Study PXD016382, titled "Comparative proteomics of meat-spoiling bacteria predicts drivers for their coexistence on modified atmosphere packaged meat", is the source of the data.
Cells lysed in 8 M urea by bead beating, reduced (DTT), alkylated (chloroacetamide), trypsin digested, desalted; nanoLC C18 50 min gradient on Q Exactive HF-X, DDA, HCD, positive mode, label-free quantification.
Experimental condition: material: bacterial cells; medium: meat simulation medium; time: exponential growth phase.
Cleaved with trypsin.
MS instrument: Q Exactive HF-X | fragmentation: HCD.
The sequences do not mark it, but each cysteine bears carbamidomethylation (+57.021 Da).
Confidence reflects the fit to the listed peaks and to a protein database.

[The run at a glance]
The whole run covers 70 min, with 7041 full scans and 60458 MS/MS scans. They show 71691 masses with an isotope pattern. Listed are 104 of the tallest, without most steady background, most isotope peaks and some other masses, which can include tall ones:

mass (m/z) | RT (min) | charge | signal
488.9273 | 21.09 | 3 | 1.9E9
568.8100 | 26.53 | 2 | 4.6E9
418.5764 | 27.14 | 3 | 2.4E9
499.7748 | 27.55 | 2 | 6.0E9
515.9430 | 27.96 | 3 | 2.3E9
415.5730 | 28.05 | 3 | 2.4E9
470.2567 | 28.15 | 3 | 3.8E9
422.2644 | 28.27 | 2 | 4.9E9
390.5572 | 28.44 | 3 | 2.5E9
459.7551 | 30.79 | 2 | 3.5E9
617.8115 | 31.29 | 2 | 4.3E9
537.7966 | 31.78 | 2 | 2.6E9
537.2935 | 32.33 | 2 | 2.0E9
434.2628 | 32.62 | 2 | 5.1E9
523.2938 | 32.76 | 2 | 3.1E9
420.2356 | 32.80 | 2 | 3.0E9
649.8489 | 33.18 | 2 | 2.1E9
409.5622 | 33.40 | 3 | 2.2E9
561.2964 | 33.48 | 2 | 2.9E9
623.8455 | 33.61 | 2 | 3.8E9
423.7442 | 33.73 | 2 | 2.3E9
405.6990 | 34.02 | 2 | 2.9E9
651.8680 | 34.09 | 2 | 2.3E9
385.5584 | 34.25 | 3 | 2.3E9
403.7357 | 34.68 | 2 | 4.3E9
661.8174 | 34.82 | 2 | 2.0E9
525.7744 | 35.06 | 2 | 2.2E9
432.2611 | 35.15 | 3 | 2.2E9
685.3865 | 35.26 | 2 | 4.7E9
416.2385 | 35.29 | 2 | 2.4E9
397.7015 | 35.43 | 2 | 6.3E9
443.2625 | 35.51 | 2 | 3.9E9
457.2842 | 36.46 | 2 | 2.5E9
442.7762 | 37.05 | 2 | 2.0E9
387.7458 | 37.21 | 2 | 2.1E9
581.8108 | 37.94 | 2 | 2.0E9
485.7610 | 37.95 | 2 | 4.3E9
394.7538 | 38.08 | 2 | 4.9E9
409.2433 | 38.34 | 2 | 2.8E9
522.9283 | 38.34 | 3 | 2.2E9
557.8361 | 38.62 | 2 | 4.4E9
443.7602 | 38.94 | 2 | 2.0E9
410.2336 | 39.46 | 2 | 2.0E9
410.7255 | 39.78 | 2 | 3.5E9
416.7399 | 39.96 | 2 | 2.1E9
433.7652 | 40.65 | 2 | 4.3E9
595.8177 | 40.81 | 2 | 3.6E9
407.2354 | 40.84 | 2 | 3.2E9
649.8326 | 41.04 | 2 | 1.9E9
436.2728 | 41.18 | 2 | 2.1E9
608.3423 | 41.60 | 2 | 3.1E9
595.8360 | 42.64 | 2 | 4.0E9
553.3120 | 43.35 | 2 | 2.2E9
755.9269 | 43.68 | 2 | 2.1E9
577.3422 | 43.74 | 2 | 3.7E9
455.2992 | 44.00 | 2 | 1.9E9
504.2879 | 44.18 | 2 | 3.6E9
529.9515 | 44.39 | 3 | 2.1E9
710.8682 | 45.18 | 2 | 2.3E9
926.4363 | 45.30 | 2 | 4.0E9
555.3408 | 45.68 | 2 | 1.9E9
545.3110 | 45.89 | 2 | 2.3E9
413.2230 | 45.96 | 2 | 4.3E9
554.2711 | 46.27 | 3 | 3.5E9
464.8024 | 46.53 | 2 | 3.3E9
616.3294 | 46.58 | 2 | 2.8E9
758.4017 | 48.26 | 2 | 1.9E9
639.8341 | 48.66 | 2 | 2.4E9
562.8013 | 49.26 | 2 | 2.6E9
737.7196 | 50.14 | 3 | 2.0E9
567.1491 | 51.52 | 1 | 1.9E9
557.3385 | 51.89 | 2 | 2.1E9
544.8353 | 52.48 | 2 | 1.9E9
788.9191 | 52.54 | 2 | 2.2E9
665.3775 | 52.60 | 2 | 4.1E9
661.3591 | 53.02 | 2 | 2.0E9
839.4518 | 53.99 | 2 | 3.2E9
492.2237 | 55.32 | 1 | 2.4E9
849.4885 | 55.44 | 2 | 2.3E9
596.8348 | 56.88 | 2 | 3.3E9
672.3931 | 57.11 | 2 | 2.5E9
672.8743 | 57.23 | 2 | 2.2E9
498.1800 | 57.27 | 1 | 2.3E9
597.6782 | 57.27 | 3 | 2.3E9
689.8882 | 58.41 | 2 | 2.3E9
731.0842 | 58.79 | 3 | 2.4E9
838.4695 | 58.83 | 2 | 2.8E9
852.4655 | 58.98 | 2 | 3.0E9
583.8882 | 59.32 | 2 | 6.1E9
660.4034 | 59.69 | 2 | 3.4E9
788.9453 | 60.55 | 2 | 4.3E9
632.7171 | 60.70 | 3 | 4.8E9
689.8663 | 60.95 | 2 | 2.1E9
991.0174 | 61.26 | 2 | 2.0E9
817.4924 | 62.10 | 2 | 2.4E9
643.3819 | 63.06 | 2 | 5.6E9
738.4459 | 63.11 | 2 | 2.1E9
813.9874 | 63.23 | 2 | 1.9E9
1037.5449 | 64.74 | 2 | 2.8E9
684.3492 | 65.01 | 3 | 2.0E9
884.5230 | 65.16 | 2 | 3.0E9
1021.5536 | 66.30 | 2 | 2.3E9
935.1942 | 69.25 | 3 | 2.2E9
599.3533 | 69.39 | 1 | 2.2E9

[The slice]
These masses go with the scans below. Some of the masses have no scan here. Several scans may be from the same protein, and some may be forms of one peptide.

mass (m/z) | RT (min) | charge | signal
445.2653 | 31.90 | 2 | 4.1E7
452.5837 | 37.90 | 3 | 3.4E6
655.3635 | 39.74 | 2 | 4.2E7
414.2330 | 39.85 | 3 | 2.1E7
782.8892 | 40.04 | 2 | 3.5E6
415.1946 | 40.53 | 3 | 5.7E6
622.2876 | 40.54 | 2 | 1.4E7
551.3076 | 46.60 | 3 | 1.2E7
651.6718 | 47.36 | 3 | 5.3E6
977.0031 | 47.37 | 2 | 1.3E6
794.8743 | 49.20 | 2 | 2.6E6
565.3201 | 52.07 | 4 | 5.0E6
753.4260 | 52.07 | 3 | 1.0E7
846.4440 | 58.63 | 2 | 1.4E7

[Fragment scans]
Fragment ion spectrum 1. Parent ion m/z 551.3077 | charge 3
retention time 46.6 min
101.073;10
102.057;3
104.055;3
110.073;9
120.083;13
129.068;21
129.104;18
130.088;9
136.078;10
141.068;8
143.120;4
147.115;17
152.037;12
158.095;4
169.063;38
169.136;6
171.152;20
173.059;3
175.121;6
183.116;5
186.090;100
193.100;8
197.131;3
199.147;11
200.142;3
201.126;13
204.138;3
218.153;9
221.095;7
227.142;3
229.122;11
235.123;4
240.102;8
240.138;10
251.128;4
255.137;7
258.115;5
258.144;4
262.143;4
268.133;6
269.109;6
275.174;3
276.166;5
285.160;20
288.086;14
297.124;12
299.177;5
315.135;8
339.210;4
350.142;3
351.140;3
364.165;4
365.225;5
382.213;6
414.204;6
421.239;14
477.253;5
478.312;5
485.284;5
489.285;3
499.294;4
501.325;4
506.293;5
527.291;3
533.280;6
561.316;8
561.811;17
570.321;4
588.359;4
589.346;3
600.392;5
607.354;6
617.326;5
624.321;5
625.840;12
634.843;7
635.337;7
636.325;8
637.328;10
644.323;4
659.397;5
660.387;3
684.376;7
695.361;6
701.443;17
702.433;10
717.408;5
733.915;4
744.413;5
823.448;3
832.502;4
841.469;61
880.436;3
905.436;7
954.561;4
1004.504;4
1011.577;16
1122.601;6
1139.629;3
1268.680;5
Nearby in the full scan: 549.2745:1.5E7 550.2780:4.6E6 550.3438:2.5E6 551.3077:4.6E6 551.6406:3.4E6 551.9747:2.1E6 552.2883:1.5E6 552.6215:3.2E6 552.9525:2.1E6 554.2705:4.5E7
Suggested sequence: GQVVEQGLPHELFAK (prob. 0.99)
Protein: Thiol reductant ABC exporter subunit CydD (cydD, A0A1D2KGK7)
Peaks accounted for:
m/z 101.073: imm Q
m/z 102.057: imm E
m/z 110.073: imm H
m/z 120.083: imm F
m/z 129.104: y1-H2O
m/z 130.088: y1-NH3
m/z 147.115: y1
m/z 158.095: a2
m/z 169.063: b2-NH3
m/z 171.152: internal-VV-CO
m/z 183.116: y3++
m/z 186.090: b2
m/z 199.147: internal-VV
m/z 200.142: y2-H2O
m/z 201.126: y2-NH3
m/z 218.153: y2
m/z 229.122: internal-VE
m/z 235.123: internal-PH
m/z 240.102: internal-EQ-H2O
m/z 258.115: internal-EQ
m/z 268.133: b3-NH3
m/z 285.160: b3
m/z 297.124: internal-EQG-H2O
m/z 299.177: internal-QGL
m/z 315.135: internal-EQG
m/z 364.165: internal-PHE
m/z 365.225: y3
m/z 414.204: internal-VEQG
m/z 421.239: y7++
m/z 477.253: internal-LPHE
m/z 478.312: y4
m/z 506.293: y9++
m/z 561.316: y10-H2O++
m/z 561.811: y10-NH3++
m/z 570.321: y10++
m/z 589.346: y5-H2O
m/z 607.354: y5
m/z 624.321: internal-PHELF
m/z 625.840: y11-H2O++
m/z 634.843: y11++
m/z 635.337: b12-H2O++
m/z 684.376: y12++
m/z 695.361: internal-PHELFA
m/z 733.915: y13++
m/z 744.413: y6
m/z 841.469: y7
m/z 954.561: y8
m/z 1011.577: y9
m/z 1122.601: y10-NH3
m/z 1139.629: y10
m/z 1268.680: y11

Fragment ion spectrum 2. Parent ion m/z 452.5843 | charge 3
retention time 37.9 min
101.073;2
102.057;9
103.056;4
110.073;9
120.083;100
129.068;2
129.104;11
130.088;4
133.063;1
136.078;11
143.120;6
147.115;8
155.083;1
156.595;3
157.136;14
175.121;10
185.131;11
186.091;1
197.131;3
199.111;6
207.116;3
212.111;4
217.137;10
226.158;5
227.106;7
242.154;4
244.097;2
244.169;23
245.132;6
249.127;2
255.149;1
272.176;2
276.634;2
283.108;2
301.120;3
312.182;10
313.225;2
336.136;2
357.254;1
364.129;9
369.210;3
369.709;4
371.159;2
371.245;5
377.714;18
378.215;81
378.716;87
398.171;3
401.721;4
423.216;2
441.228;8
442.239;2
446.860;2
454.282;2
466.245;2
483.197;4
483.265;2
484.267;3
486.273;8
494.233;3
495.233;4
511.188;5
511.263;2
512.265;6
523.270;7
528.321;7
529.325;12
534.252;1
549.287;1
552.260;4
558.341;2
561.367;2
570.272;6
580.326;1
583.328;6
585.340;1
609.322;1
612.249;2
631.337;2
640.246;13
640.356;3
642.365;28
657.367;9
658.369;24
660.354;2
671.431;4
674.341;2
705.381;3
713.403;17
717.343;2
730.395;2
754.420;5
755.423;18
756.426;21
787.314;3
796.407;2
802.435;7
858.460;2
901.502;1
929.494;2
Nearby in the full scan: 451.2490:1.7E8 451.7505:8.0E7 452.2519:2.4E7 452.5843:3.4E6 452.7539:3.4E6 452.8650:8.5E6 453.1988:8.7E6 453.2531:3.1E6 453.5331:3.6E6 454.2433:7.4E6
Suggested sequence: none found

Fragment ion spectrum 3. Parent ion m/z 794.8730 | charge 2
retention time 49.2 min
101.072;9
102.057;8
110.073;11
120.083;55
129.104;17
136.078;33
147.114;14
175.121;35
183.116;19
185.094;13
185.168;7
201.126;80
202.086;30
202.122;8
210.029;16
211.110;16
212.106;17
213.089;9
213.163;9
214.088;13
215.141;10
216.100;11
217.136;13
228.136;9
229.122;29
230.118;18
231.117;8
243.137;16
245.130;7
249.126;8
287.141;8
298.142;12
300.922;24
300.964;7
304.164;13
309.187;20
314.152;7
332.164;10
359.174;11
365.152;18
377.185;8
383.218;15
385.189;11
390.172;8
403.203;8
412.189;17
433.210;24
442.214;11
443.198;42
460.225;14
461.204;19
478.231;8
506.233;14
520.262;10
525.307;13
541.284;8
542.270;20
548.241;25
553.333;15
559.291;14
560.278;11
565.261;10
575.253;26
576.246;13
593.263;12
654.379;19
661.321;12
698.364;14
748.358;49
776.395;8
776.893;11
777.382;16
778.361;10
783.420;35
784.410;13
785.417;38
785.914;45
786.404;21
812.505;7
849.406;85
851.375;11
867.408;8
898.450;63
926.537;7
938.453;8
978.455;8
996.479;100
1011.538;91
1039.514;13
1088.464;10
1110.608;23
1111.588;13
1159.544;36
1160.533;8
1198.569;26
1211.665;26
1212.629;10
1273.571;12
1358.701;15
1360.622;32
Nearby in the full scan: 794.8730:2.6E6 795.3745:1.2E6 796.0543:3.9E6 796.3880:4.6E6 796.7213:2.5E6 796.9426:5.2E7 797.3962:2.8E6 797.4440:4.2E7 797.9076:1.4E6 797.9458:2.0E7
Suggested sequence: EVSNYFTSLDEER (prob. 0.99)
Protein: Lipoprotein (CNY62_07425, A0A1D2L5A6)
Peaks accounted for:
m/z 102.057: a1
m/z 120.083: imm F
m/z 136.078: imm Y
m/z 175.121: y1
m/z 201.126: a2
m/z 211.110: b2-H2O
m/z 229.122: b2
m/z 287.141: y2-NH3
m/z 298.142: b3-H2O
m/z 304.164: y2
m/z 365.152: internal-SNY
m/z 412.189: b4-H2O
m/z 433.210: y3
m/z 548.241: y4
m/z 575.253: b5-H2O
m/z 576.246: b5-NH3
m/z 593.263: b5
m/z 661.321: y5
m/z 748.358: y6
m/z 849.406: y7
m/z 978.455: y8-H2O
m/z 996.479: y8
m/z 1159.544: y9
m/z 1273.571: y10
m/z 1360.622: y11

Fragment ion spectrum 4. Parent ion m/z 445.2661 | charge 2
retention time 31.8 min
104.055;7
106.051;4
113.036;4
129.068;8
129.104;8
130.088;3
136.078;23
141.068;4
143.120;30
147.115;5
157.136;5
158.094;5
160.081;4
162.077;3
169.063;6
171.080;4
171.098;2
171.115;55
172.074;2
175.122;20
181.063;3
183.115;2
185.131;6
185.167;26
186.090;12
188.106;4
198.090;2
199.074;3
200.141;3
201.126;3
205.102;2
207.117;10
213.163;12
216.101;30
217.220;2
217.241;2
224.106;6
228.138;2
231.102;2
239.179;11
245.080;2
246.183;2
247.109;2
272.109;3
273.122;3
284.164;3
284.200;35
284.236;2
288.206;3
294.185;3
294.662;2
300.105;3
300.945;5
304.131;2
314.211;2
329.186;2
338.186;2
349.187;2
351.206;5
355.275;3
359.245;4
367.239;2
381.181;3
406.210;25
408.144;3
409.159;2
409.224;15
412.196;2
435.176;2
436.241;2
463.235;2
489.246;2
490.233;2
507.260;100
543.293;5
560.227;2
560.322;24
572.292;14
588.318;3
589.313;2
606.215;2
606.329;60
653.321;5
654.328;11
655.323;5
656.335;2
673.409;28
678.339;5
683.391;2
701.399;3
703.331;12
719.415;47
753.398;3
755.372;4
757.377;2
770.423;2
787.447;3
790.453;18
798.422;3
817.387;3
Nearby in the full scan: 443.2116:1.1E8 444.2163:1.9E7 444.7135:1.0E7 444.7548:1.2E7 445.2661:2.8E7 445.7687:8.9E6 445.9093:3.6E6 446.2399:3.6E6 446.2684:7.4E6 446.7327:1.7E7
Suggested sequence: VALVTGSSR (prob. 0.98)
Protein: Enoyl-[acyl-carrier-protein] reductase FabL (CNY62_10305, A0A1D2KIT2)
Peaks accounted for:
m/z 143.120: a2
m/z 157.136: internal-AL-CO
m/z 158.094: y1-NH3
m/z 171.115: b2
m/z 175.122: y1
m/z 183.115: internal-VT-H2O
m/z 185.131: internal-AL
m/z 185.167: internal-LV-CO
m/z 201.126: internal-VT
m/z 213.163: internal-LV
m/z 284.200: b3
m/z 294.662: y6-H2O++
m/z 314.211: internal-LVT
m/z 349.187: y3
m/z 351.206: y7-H2O++
m/z 406.210: y4
m/z 489.246: y5-H2O
m/z 490.233: y5-NH3
m/z 507.260: y5
m/z 588.318: y6-H2O
m/z 606.329: y6
m/z 701.399: y7-H2O
m/z 719.415: y7
m/z 790.453: y8

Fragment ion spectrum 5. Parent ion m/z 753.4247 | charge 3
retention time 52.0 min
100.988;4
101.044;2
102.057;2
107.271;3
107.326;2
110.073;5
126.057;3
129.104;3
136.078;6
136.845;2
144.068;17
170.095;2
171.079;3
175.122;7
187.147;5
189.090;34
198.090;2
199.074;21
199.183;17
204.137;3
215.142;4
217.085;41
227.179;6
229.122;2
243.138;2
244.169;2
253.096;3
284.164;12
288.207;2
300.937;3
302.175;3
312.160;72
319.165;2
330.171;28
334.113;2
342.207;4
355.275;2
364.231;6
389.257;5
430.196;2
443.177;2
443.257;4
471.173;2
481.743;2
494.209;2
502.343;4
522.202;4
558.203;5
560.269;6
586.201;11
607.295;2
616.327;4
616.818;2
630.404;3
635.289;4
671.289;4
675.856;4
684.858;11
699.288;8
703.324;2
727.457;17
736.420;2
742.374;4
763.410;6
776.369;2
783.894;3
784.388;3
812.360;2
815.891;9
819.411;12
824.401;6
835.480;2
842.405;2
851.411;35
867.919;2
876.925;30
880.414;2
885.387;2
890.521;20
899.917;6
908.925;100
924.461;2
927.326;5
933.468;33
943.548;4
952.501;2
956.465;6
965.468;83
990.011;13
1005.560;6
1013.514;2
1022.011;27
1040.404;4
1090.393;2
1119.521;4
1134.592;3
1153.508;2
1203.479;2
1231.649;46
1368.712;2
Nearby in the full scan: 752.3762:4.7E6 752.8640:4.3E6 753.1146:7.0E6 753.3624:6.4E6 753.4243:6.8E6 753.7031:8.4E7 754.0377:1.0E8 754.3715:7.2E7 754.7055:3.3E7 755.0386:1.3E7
Suggested sequence: KLLPDWNVESAGIVAHGINPK (prob. 0.60) or another sequence or form (prob. 0.40)
Protein: Arsenate reductase (arsC, A0A1D2LTF0), if the peptide is right
Peaks accounted for:
m/z 102.057: imm E
m/z 110.073: imm H
m/z 129.104: y1-H2O
m/z 244.169: y2
m/z 355.275: b3
m/z 736.420: y7
m/z 952.501: y18++

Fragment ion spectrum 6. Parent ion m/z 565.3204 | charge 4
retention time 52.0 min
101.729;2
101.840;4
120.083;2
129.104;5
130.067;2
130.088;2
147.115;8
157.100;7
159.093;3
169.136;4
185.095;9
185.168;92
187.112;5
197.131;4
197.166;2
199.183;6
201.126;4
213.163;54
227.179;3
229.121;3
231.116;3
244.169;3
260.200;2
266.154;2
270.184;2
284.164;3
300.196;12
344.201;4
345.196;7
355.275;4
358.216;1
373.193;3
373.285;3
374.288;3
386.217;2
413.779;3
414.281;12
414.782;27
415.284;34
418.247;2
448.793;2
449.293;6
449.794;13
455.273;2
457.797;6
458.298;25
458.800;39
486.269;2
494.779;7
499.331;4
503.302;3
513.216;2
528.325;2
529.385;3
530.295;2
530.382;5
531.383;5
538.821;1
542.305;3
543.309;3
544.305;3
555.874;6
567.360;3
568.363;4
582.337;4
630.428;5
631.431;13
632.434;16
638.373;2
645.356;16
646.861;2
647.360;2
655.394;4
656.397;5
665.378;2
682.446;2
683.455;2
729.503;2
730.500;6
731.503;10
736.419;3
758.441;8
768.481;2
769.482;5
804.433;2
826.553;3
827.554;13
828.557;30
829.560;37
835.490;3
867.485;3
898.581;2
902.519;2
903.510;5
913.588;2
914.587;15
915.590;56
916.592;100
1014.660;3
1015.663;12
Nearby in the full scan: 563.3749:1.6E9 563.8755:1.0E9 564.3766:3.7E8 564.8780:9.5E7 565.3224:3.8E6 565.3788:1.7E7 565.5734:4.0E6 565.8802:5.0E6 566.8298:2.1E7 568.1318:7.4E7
Suggested sequence: KLLPDWNVESAGIVAHGINPK (prob. 0.90)
Protein: Arsenate reductase (arsC, A0A1D2LTF0)
Peaks accounted for:
m/z 129.104: y1-H2O
m/z 130.088: y1-NH3
m/z 147.115: y1
m/z 159.093: imm W
m/z 169.136: b3-H2O++
m/z 244.169: y2
m/z 355.275: b3
m/z 358.216: y3
m/z 418.247: y8++
m/z 503.302: y10++
m/z 528.325: y5
m/z 538.821: y11++
m/z 567.360: b5
m/z 582.337: y12++
m/z 646.861: y13++
m/z 647.360: y13++ M+1
m/z 665.378: y6
m/z 736.419: y7
m/z 835.490: y8
m/z 867.485: b7

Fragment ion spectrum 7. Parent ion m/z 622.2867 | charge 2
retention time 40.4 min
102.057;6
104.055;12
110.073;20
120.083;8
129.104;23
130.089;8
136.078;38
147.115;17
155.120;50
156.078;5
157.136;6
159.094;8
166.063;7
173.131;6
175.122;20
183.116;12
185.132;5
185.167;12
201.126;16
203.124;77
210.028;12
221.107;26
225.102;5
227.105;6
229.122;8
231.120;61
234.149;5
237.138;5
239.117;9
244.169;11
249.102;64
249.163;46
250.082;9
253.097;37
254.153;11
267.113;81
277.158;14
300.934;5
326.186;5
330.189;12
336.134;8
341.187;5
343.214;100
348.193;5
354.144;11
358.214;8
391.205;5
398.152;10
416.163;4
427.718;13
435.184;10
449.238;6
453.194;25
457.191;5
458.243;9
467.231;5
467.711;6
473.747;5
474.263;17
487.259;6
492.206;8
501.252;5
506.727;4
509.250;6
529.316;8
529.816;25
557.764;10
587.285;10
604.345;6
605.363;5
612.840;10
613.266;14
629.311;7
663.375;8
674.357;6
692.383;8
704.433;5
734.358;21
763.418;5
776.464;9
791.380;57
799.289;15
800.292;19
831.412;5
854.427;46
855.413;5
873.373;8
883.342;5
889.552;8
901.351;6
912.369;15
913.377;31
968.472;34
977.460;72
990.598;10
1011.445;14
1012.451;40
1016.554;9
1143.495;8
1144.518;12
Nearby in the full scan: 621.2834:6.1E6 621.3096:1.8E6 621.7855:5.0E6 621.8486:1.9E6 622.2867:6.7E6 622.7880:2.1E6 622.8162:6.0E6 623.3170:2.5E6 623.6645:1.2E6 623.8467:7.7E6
Suggested sequence: EHWGFEDPAR (prob. 0.99)
Protein: Arsenate reductase (arsC, A0A1D2LTF0)
Peaks accounted for:
m/z 102.057: a1
m/z 110.073: imm H
m/z 120.083: imm F
m/z 159.094: imm W
m/z 175.122: y1
m/z 239.117: a2
m/z 249.102: b2-H2O
m/z 267.113: b2
m/z 326.186: y3-NH3
m/z 343.214: y3
m/z 435.184: b3-H2O
m/z 453.194: b3
m/z 458.243: y4
m/z 492.206: b4-H2O
m/z 557.764: y9++
m/z 587.285: y5
m/z 734.358: y6
m/z 791.380: y7
m/z 883.342: b7-H2O
m/z 977.460: y8
Looks chimeric with: DHTLITLTNSK, charge 2, m/z 621.85; its peaks: y1 147.115, y2 234.149, b2 253.097, y3 348.193, b3 354.144, b4 467.231, y6 663.375, y7 776.464, y8 889.552, y9 990.598

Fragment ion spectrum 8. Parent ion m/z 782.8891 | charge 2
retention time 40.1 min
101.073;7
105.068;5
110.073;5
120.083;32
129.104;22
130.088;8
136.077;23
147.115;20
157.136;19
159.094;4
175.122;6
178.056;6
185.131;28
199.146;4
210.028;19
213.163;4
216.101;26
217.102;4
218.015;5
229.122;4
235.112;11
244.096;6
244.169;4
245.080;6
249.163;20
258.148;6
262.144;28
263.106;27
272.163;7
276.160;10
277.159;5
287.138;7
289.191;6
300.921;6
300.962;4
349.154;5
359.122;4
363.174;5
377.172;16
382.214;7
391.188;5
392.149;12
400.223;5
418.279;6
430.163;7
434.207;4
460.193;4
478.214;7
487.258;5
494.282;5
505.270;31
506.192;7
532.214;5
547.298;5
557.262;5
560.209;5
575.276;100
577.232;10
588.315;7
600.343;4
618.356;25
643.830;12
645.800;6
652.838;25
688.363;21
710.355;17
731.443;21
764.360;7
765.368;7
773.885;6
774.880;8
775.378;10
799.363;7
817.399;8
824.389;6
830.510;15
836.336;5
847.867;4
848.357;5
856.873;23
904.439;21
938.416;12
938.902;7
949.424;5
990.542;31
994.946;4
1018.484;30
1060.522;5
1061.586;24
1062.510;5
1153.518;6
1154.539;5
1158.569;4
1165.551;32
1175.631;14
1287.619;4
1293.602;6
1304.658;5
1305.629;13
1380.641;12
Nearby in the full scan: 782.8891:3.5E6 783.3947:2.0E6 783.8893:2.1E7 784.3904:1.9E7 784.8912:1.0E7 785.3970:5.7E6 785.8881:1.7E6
Suggested sequence: IASQFNSELPSDEK (prob. 0.99)
Protein: Lipoprotein (CNY62_07425, A0A1D2L5A6)
Peaks accounted for:
m/z 101.073: imm Q
m/z 120.083: imm F
m/z 129.104: y1-H2O
m/z 130.088: y1-NH3
m/z 147.115: y1
m/z 157.136: a2
m/z 185.131: b2
m/z 244.169: a3
m/z 258.148: y2-H2O
m/z 272.163: b3
m/z 276.160: y2
m/z 287.138: internal-ASQ
m/z 349.154: internal-FNS
m/z 363.174: internal-SQF
m/z 382.214: b4-H2O
m/z 391.188: y3
m/z 400.223: b4
m/z 434.207: internal-ASQF
m/z 478.214: y4
m/z 547.298: b5
m/z 557.262: y5-H2O
m/z 575.276: y5
m/z 688.363: y6
m/z 773.885: p-H2O++
m/z 817.399: y7
m/z 904.439: y8
m/z 1018.484: y9
m/z 1165.551: y10
m/z 1293.602: y11
m/z 1380.641: y12
Looks chimeric with: FDENACVIIKDDK, charge 2, m/z 783.89; its peaks: y2 262.144, b2 263.106, y3 377.172, b3 392.149, y4 505.270, b4 506.192, b5 577.232, y5 618.356, y6 731.443, y7 830.510, b7 836.336, b8 949.424, y8 990.542, y9 1061.586, b9 1062.510, y10 1175.631, b11 1305.629

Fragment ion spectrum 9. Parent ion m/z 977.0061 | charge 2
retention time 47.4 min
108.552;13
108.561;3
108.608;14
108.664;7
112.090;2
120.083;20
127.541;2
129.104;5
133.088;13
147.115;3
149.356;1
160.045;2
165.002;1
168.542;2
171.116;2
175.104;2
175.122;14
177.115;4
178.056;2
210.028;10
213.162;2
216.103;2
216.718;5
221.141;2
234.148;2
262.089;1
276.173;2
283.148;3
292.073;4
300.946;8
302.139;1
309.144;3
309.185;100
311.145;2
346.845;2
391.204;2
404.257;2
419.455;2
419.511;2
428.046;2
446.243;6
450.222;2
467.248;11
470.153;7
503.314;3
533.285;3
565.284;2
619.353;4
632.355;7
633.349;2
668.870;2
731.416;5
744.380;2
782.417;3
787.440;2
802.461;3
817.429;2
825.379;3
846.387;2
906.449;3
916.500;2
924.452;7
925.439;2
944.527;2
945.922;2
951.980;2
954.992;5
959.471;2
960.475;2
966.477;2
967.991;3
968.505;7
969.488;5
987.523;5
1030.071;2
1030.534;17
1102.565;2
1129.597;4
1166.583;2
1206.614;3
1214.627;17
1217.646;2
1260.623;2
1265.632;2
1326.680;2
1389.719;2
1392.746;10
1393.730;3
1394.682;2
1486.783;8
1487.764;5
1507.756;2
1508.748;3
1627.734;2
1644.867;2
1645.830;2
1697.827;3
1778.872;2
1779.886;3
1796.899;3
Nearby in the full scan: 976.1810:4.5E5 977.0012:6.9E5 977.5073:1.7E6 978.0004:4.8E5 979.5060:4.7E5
Suggested sequence: FYRPTATEAEVIEAAER (prob. 0.90)
Protein: Thiol reductant ABC exporter subunit CydD (cydD, A0A1D2KGK7)
Peaks accounted for:
m/z 112.090: imm R-NH3
m/z 120.083: imm F
m/z 175.122: y1
m/z 283.148: a2
m/z 311.145: b2
m/z 446.243: y4
m/z 450.222: b3-NH3
m/z 467.248: b3
m/z 787.440: y7
m/z 916.500: y8
m/z 966.477: b8
m/z 967.991: p-H2O++
m/z 968.505: p-NH3++
m/z 987.523: y9
m/z 1166.583: b10
m/z 1265.632: b11
m/z 1389.719: y13
m/z 1486.783: y14
m/z 1507.756: b13
m/z 1508.748: b13 M+1
m/z 1778.872: b16
m/z 1779.886: b16 M+1

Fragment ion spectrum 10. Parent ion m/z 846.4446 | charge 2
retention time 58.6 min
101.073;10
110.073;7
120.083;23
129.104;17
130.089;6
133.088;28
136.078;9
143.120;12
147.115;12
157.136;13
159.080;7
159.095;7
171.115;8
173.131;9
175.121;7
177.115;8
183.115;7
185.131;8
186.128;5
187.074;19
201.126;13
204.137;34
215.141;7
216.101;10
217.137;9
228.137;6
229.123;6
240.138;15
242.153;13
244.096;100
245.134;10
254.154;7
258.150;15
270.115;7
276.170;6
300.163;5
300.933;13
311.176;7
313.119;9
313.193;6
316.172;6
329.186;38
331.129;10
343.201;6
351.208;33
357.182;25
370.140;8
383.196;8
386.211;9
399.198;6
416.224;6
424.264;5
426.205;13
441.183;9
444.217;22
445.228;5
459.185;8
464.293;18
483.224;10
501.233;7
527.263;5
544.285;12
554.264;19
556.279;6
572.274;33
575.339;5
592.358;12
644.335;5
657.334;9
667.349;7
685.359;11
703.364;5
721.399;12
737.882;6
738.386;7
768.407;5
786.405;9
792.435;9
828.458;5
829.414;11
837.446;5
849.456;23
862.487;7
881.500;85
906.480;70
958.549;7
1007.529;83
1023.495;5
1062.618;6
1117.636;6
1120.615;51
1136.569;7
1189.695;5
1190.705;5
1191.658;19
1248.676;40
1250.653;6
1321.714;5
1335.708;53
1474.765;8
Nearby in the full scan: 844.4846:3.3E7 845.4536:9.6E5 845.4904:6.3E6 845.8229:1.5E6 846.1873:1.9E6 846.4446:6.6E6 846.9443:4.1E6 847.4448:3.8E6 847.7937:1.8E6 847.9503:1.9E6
Suggested sequence: DAGLSGALTGGAEQLFGK (prob. 0.99)
Protein: Protein-export membrane protein SecG (secG, A0A1D2JW73)
Peaks accounted for:
m/z 101.073: imm Q
m/z 120.083: imm F
m/z 129.104: y1-H2O
m/z 130.089: y1-NH3
m/z 143.120: internal-GL-CO
m/z 147.115: y1
m/z 157.136: internal-AL-CO
m/z 159.080: a2
m/z 171.115: internal-GL
m/z 173.131: internal-LS-CO
m/z 183.115: internal-LS-H2O
m/z 185.131: internal-AL
m/z 186.128: y2-H2O
m/z 187.074: b2
m/z 201.126: internal-LS
m/z 204.137: y2
m/z 215.141: internal-LT
m/z 216.101: a3
m/z 240.138: internal-GLS-H2O
m/z 242.153: internal-QL
m/z 244.096: b3
m/z 258.150: internal-GLS
m/z 329.186: a4
m/z 343.201: internal-GALT
m/z 351.208: y3
m/z 357.182: b4
m/z 426.205: b5-H2O
m/z 444.217: b5
m/z 445.228: y9-NH3++
m/z 464.293: y4
m/z 483.224: b6-H2O
m/z 501.233: b6
m/z 554.264: b7-H2O
m/z 572.274: b7
m/z 592.358: y5
m/z 667.349: b8-H2O
m/z 685.359: b8
m/z 721.399: y6
m/z 786.405: b9
m/z 792.435: y7
m/z 837.446: p-H2O++
m/z 849.456: y8
m/z 906.480: y9
m/z 1007.529: y10
m/z 1120.615: y11
m/z 1191.658: y12
m/z 1248.676: y13
m/z 1335.708: y14

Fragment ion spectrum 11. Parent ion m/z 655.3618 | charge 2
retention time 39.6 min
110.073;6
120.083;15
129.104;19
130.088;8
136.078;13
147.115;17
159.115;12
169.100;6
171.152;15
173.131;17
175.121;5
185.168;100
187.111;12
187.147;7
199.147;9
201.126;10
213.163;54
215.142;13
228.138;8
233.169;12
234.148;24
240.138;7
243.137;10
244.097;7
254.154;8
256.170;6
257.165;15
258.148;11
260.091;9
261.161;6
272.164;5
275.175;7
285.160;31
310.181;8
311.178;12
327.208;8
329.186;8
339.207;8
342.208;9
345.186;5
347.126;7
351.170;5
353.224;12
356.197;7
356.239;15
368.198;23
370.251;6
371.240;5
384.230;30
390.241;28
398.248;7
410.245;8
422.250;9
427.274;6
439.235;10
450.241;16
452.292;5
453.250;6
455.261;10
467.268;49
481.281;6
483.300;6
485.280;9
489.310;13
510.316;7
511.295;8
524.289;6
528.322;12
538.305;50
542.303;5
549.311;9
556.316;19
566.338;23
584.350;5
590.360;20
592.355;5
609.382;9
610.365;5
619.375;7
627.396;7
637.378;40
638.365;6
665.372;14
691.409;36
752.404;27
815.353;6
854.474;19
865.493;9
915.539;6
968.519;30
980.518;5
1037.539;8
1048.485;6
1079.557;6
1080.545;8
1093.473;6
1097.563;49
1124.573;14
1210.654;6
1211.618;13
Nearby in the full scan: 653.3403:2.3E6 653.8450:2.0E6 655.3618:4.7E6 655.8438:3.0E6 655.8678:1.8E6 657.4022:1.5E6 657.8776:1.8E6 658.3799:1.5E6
Suggested sequence: VLENYTTVGVSK (prob. 0.99)
Protein: Enoyl-[acyl-carrier-protein] reductase FabL (CNY62_10305, A0A1D2KIT2)
Peaks accounted for:
m/z 129.104: y1-H2O
m/z 130.088: y1-NH3
m/z 136.078: imm Y
m/z 147.115: y1
m/z 185.168: a2
m/z 213.163: b2
m/z 234.148: y2
m/z 240.138: internal-TVG-H2O
m/z 256.170: internal-VGV
m/z 258.148: internal-TVG
m/z 342.208: b3
m/z 390.241: y4
m/z 489.310: y5
m/z 590.360: y6
m/z 691.409: y7
m/z 854.474: y8
m/z 968.519: y9
m/z 1079.557: y10-H2O
m/z 1080.545: y10-NH3
m/z 1097.563: y10
m/z 1210.654: y11

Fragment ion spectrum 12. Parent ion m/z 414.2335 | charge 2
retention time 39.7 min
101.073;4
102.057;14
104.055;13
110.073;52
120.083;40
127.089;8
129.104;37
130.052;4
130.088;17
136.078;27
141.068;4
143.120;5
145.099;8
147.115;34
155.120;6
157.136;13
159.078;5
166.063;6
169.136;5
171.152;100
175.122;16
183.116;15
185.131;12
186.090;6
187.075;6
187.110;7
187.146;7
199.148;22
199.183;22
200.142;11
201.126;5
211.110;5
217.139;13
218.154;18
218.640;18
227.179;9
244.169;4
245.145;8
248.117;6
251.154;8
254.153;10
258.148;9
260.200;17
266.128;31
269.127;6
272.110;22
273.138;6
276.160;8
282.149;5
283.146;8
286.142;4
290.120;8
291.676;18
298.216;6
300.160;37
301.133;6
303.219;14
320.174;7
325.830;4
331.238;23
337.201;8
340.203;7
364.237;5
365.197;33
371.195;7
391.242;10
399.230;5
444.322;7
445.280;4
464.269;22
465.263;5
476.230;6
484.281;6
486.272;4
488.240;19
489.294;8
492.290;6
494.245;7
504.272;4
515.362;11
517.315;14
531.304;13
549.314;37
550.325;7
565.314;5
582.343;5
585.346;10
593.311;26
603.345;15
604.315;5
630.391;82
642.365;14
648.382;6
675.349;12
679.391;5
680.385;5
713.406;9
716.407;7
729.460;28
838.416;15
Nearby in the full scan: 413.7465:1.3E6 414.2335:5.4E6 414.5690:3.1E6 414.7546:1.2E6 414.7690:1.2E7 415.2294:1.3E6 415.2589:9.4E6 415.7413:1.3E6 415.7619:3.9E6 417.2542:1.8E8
Suggested sequence: none found

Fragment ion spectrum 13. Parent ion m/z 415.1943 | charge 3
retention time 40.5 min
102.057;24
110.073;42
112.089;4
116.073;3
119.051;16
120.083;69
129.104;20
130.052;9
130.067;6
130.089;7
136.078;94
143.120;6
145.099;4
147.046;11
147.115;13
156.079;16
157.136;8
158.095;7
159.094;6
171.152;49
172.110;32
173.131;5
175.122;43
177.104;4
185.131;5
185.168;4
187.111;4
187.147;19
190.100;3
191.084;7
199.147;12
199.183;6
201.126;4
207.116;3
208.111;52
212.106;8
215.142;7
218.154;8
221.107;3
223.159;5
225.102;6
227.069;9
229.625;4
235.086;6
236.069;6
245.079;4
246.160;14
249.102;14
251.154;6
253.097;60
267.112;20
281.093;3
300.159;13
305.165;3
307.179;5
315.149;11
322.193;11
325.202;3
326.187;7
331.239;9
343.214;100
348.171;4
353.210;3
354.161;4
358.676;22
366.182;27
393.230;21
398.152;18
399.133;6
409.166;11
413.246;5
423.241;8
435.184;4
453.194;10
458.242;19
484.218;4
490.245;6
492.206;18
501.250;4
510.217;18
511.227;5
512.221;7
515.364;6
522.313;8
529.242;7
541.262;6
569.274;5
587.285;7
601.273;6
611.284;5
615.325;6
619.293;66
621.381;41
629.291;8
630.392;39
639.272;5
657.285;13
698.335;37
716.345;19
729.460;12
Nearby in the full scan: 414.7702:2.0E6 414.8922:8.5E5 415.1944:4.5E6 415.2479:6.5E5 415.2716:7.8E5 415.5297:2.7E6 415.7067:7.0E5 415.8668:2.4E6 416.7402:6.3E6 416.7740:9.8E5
Same neutral mass as scan 7, in a different charge state and at about the same time. The peaks in common include scan 7's b2, b3, y1, y3, y4 and y5.
Suggested sequence: EHWGFEDPAR (prob. 0.99)
Protein: Arsenate reductase (arsC, A0A1D2LTF0)
Peaks accounted for:
m/z 102.057: a1
m/z 110.073: imm H
m/z 112.089: imm R-NH3
m/z 120.083: imm F
m/z 158.095: y1-NH3
m/z 159.094: imm W
m/z 172.110: y3++
m/z 175.122: y1
m/z 229.625: y4++
m/z 246.160: y2
m/z 249.102: b2-H2O
m/z 267.112: b2
m/z 325.202: y3-H2O
m/z 326.187: y3-NH3
m/z 343.214: y3
m/z 358.676: y6-H2O++
m/z 435.184: b3-H2O
m/z 453.194: b3
m/z 458.242: y4
m/z 492.206: b4-H2O
m/z 510.217: b4
m/z 569.274: y5-H2O
m/z 587.285: y5
m/z 629.291: a5
m/z 639.272: b5-H2O
m/z 657.285: b5
m/z 716.345: y6-H2O
Looks chimeric with: VVDALIAK, charge 2, m/z 414.77; its peaks: y1 147.115, b2 199.147, y2 218.154, y3 331.239, y5 515.364, y6 630.392, y7 729.460

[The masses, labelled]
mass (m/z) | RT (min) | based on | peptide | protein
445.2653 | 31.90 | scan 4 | VALVTGSSR | Enoyl-[acyl-carrier-protein] reductase FabL (A0A1D2KIT2)
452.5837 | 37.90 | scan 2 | unknown | -
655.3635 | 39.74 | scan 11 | VLENYTTVGVSK | Enoyl-[acyl-carrier-protein] reductase FabL (A0A1D2KIT2)
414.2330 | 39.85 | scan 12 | unknown | -
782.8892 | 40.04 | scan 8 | IASQFNSELPSDEK | Lipoprotein (A0A1D2L5A6)
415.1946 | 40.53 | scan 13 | EHWGFEDPAR | arsC
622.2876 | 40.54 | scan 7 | EHWGFEDPAR | arsC
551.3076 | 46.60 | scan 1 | GQVVEQGLPHELFAK | cydD
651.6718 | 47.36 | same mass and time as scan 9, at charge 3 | FYRPTATEAEVIEAAER | cydD
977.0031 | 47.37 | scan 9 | FYRPTATEAEVIEAAER | cydD
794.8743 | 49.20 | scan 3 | EVSNYFTSLDEER | Lipoprotein (A0A1D2L5A6)
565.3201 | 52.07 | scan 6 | KLLPDWNVESAGIVAHGINPK | arsC
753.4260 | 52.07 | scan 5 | KLLPDWNVESAGIVAHGINPK (uncertain) | arsC, if the peptide is right
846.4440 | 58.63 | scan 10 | DAGLSGALTGGAEQLFGK | secG

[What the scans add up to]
- Scans 1 and 9: 2 peptides of Thiol reductant ABC exporter subunit CydD (cydD, A0A1D2KGK7). These scans cover residues 428-444 and 542-556 of its 570 residues.
- Scans 3 and 8: 2 peptides of Lipoprotein (CNY62_07425, A0A1D2L5A6). These scans cover residues 125-138 and 173-185 of its 388 residues.
- Scans 4 and 11: 2 peptides of Enoyl-[acyl-carrier-protein] reductase FabL (CNY62_10305, A0A1D2KIT2). These scans cover residues 4-12 and 146-157 of its 250 residues.
- Scans 6, 7 and 13: 2 peptides of Arsenate reductase (arsC, A0A1D2LTF0). These scans cover residues 26-46 and 98-107 of its 138 residues. Scan 5 may belong here too.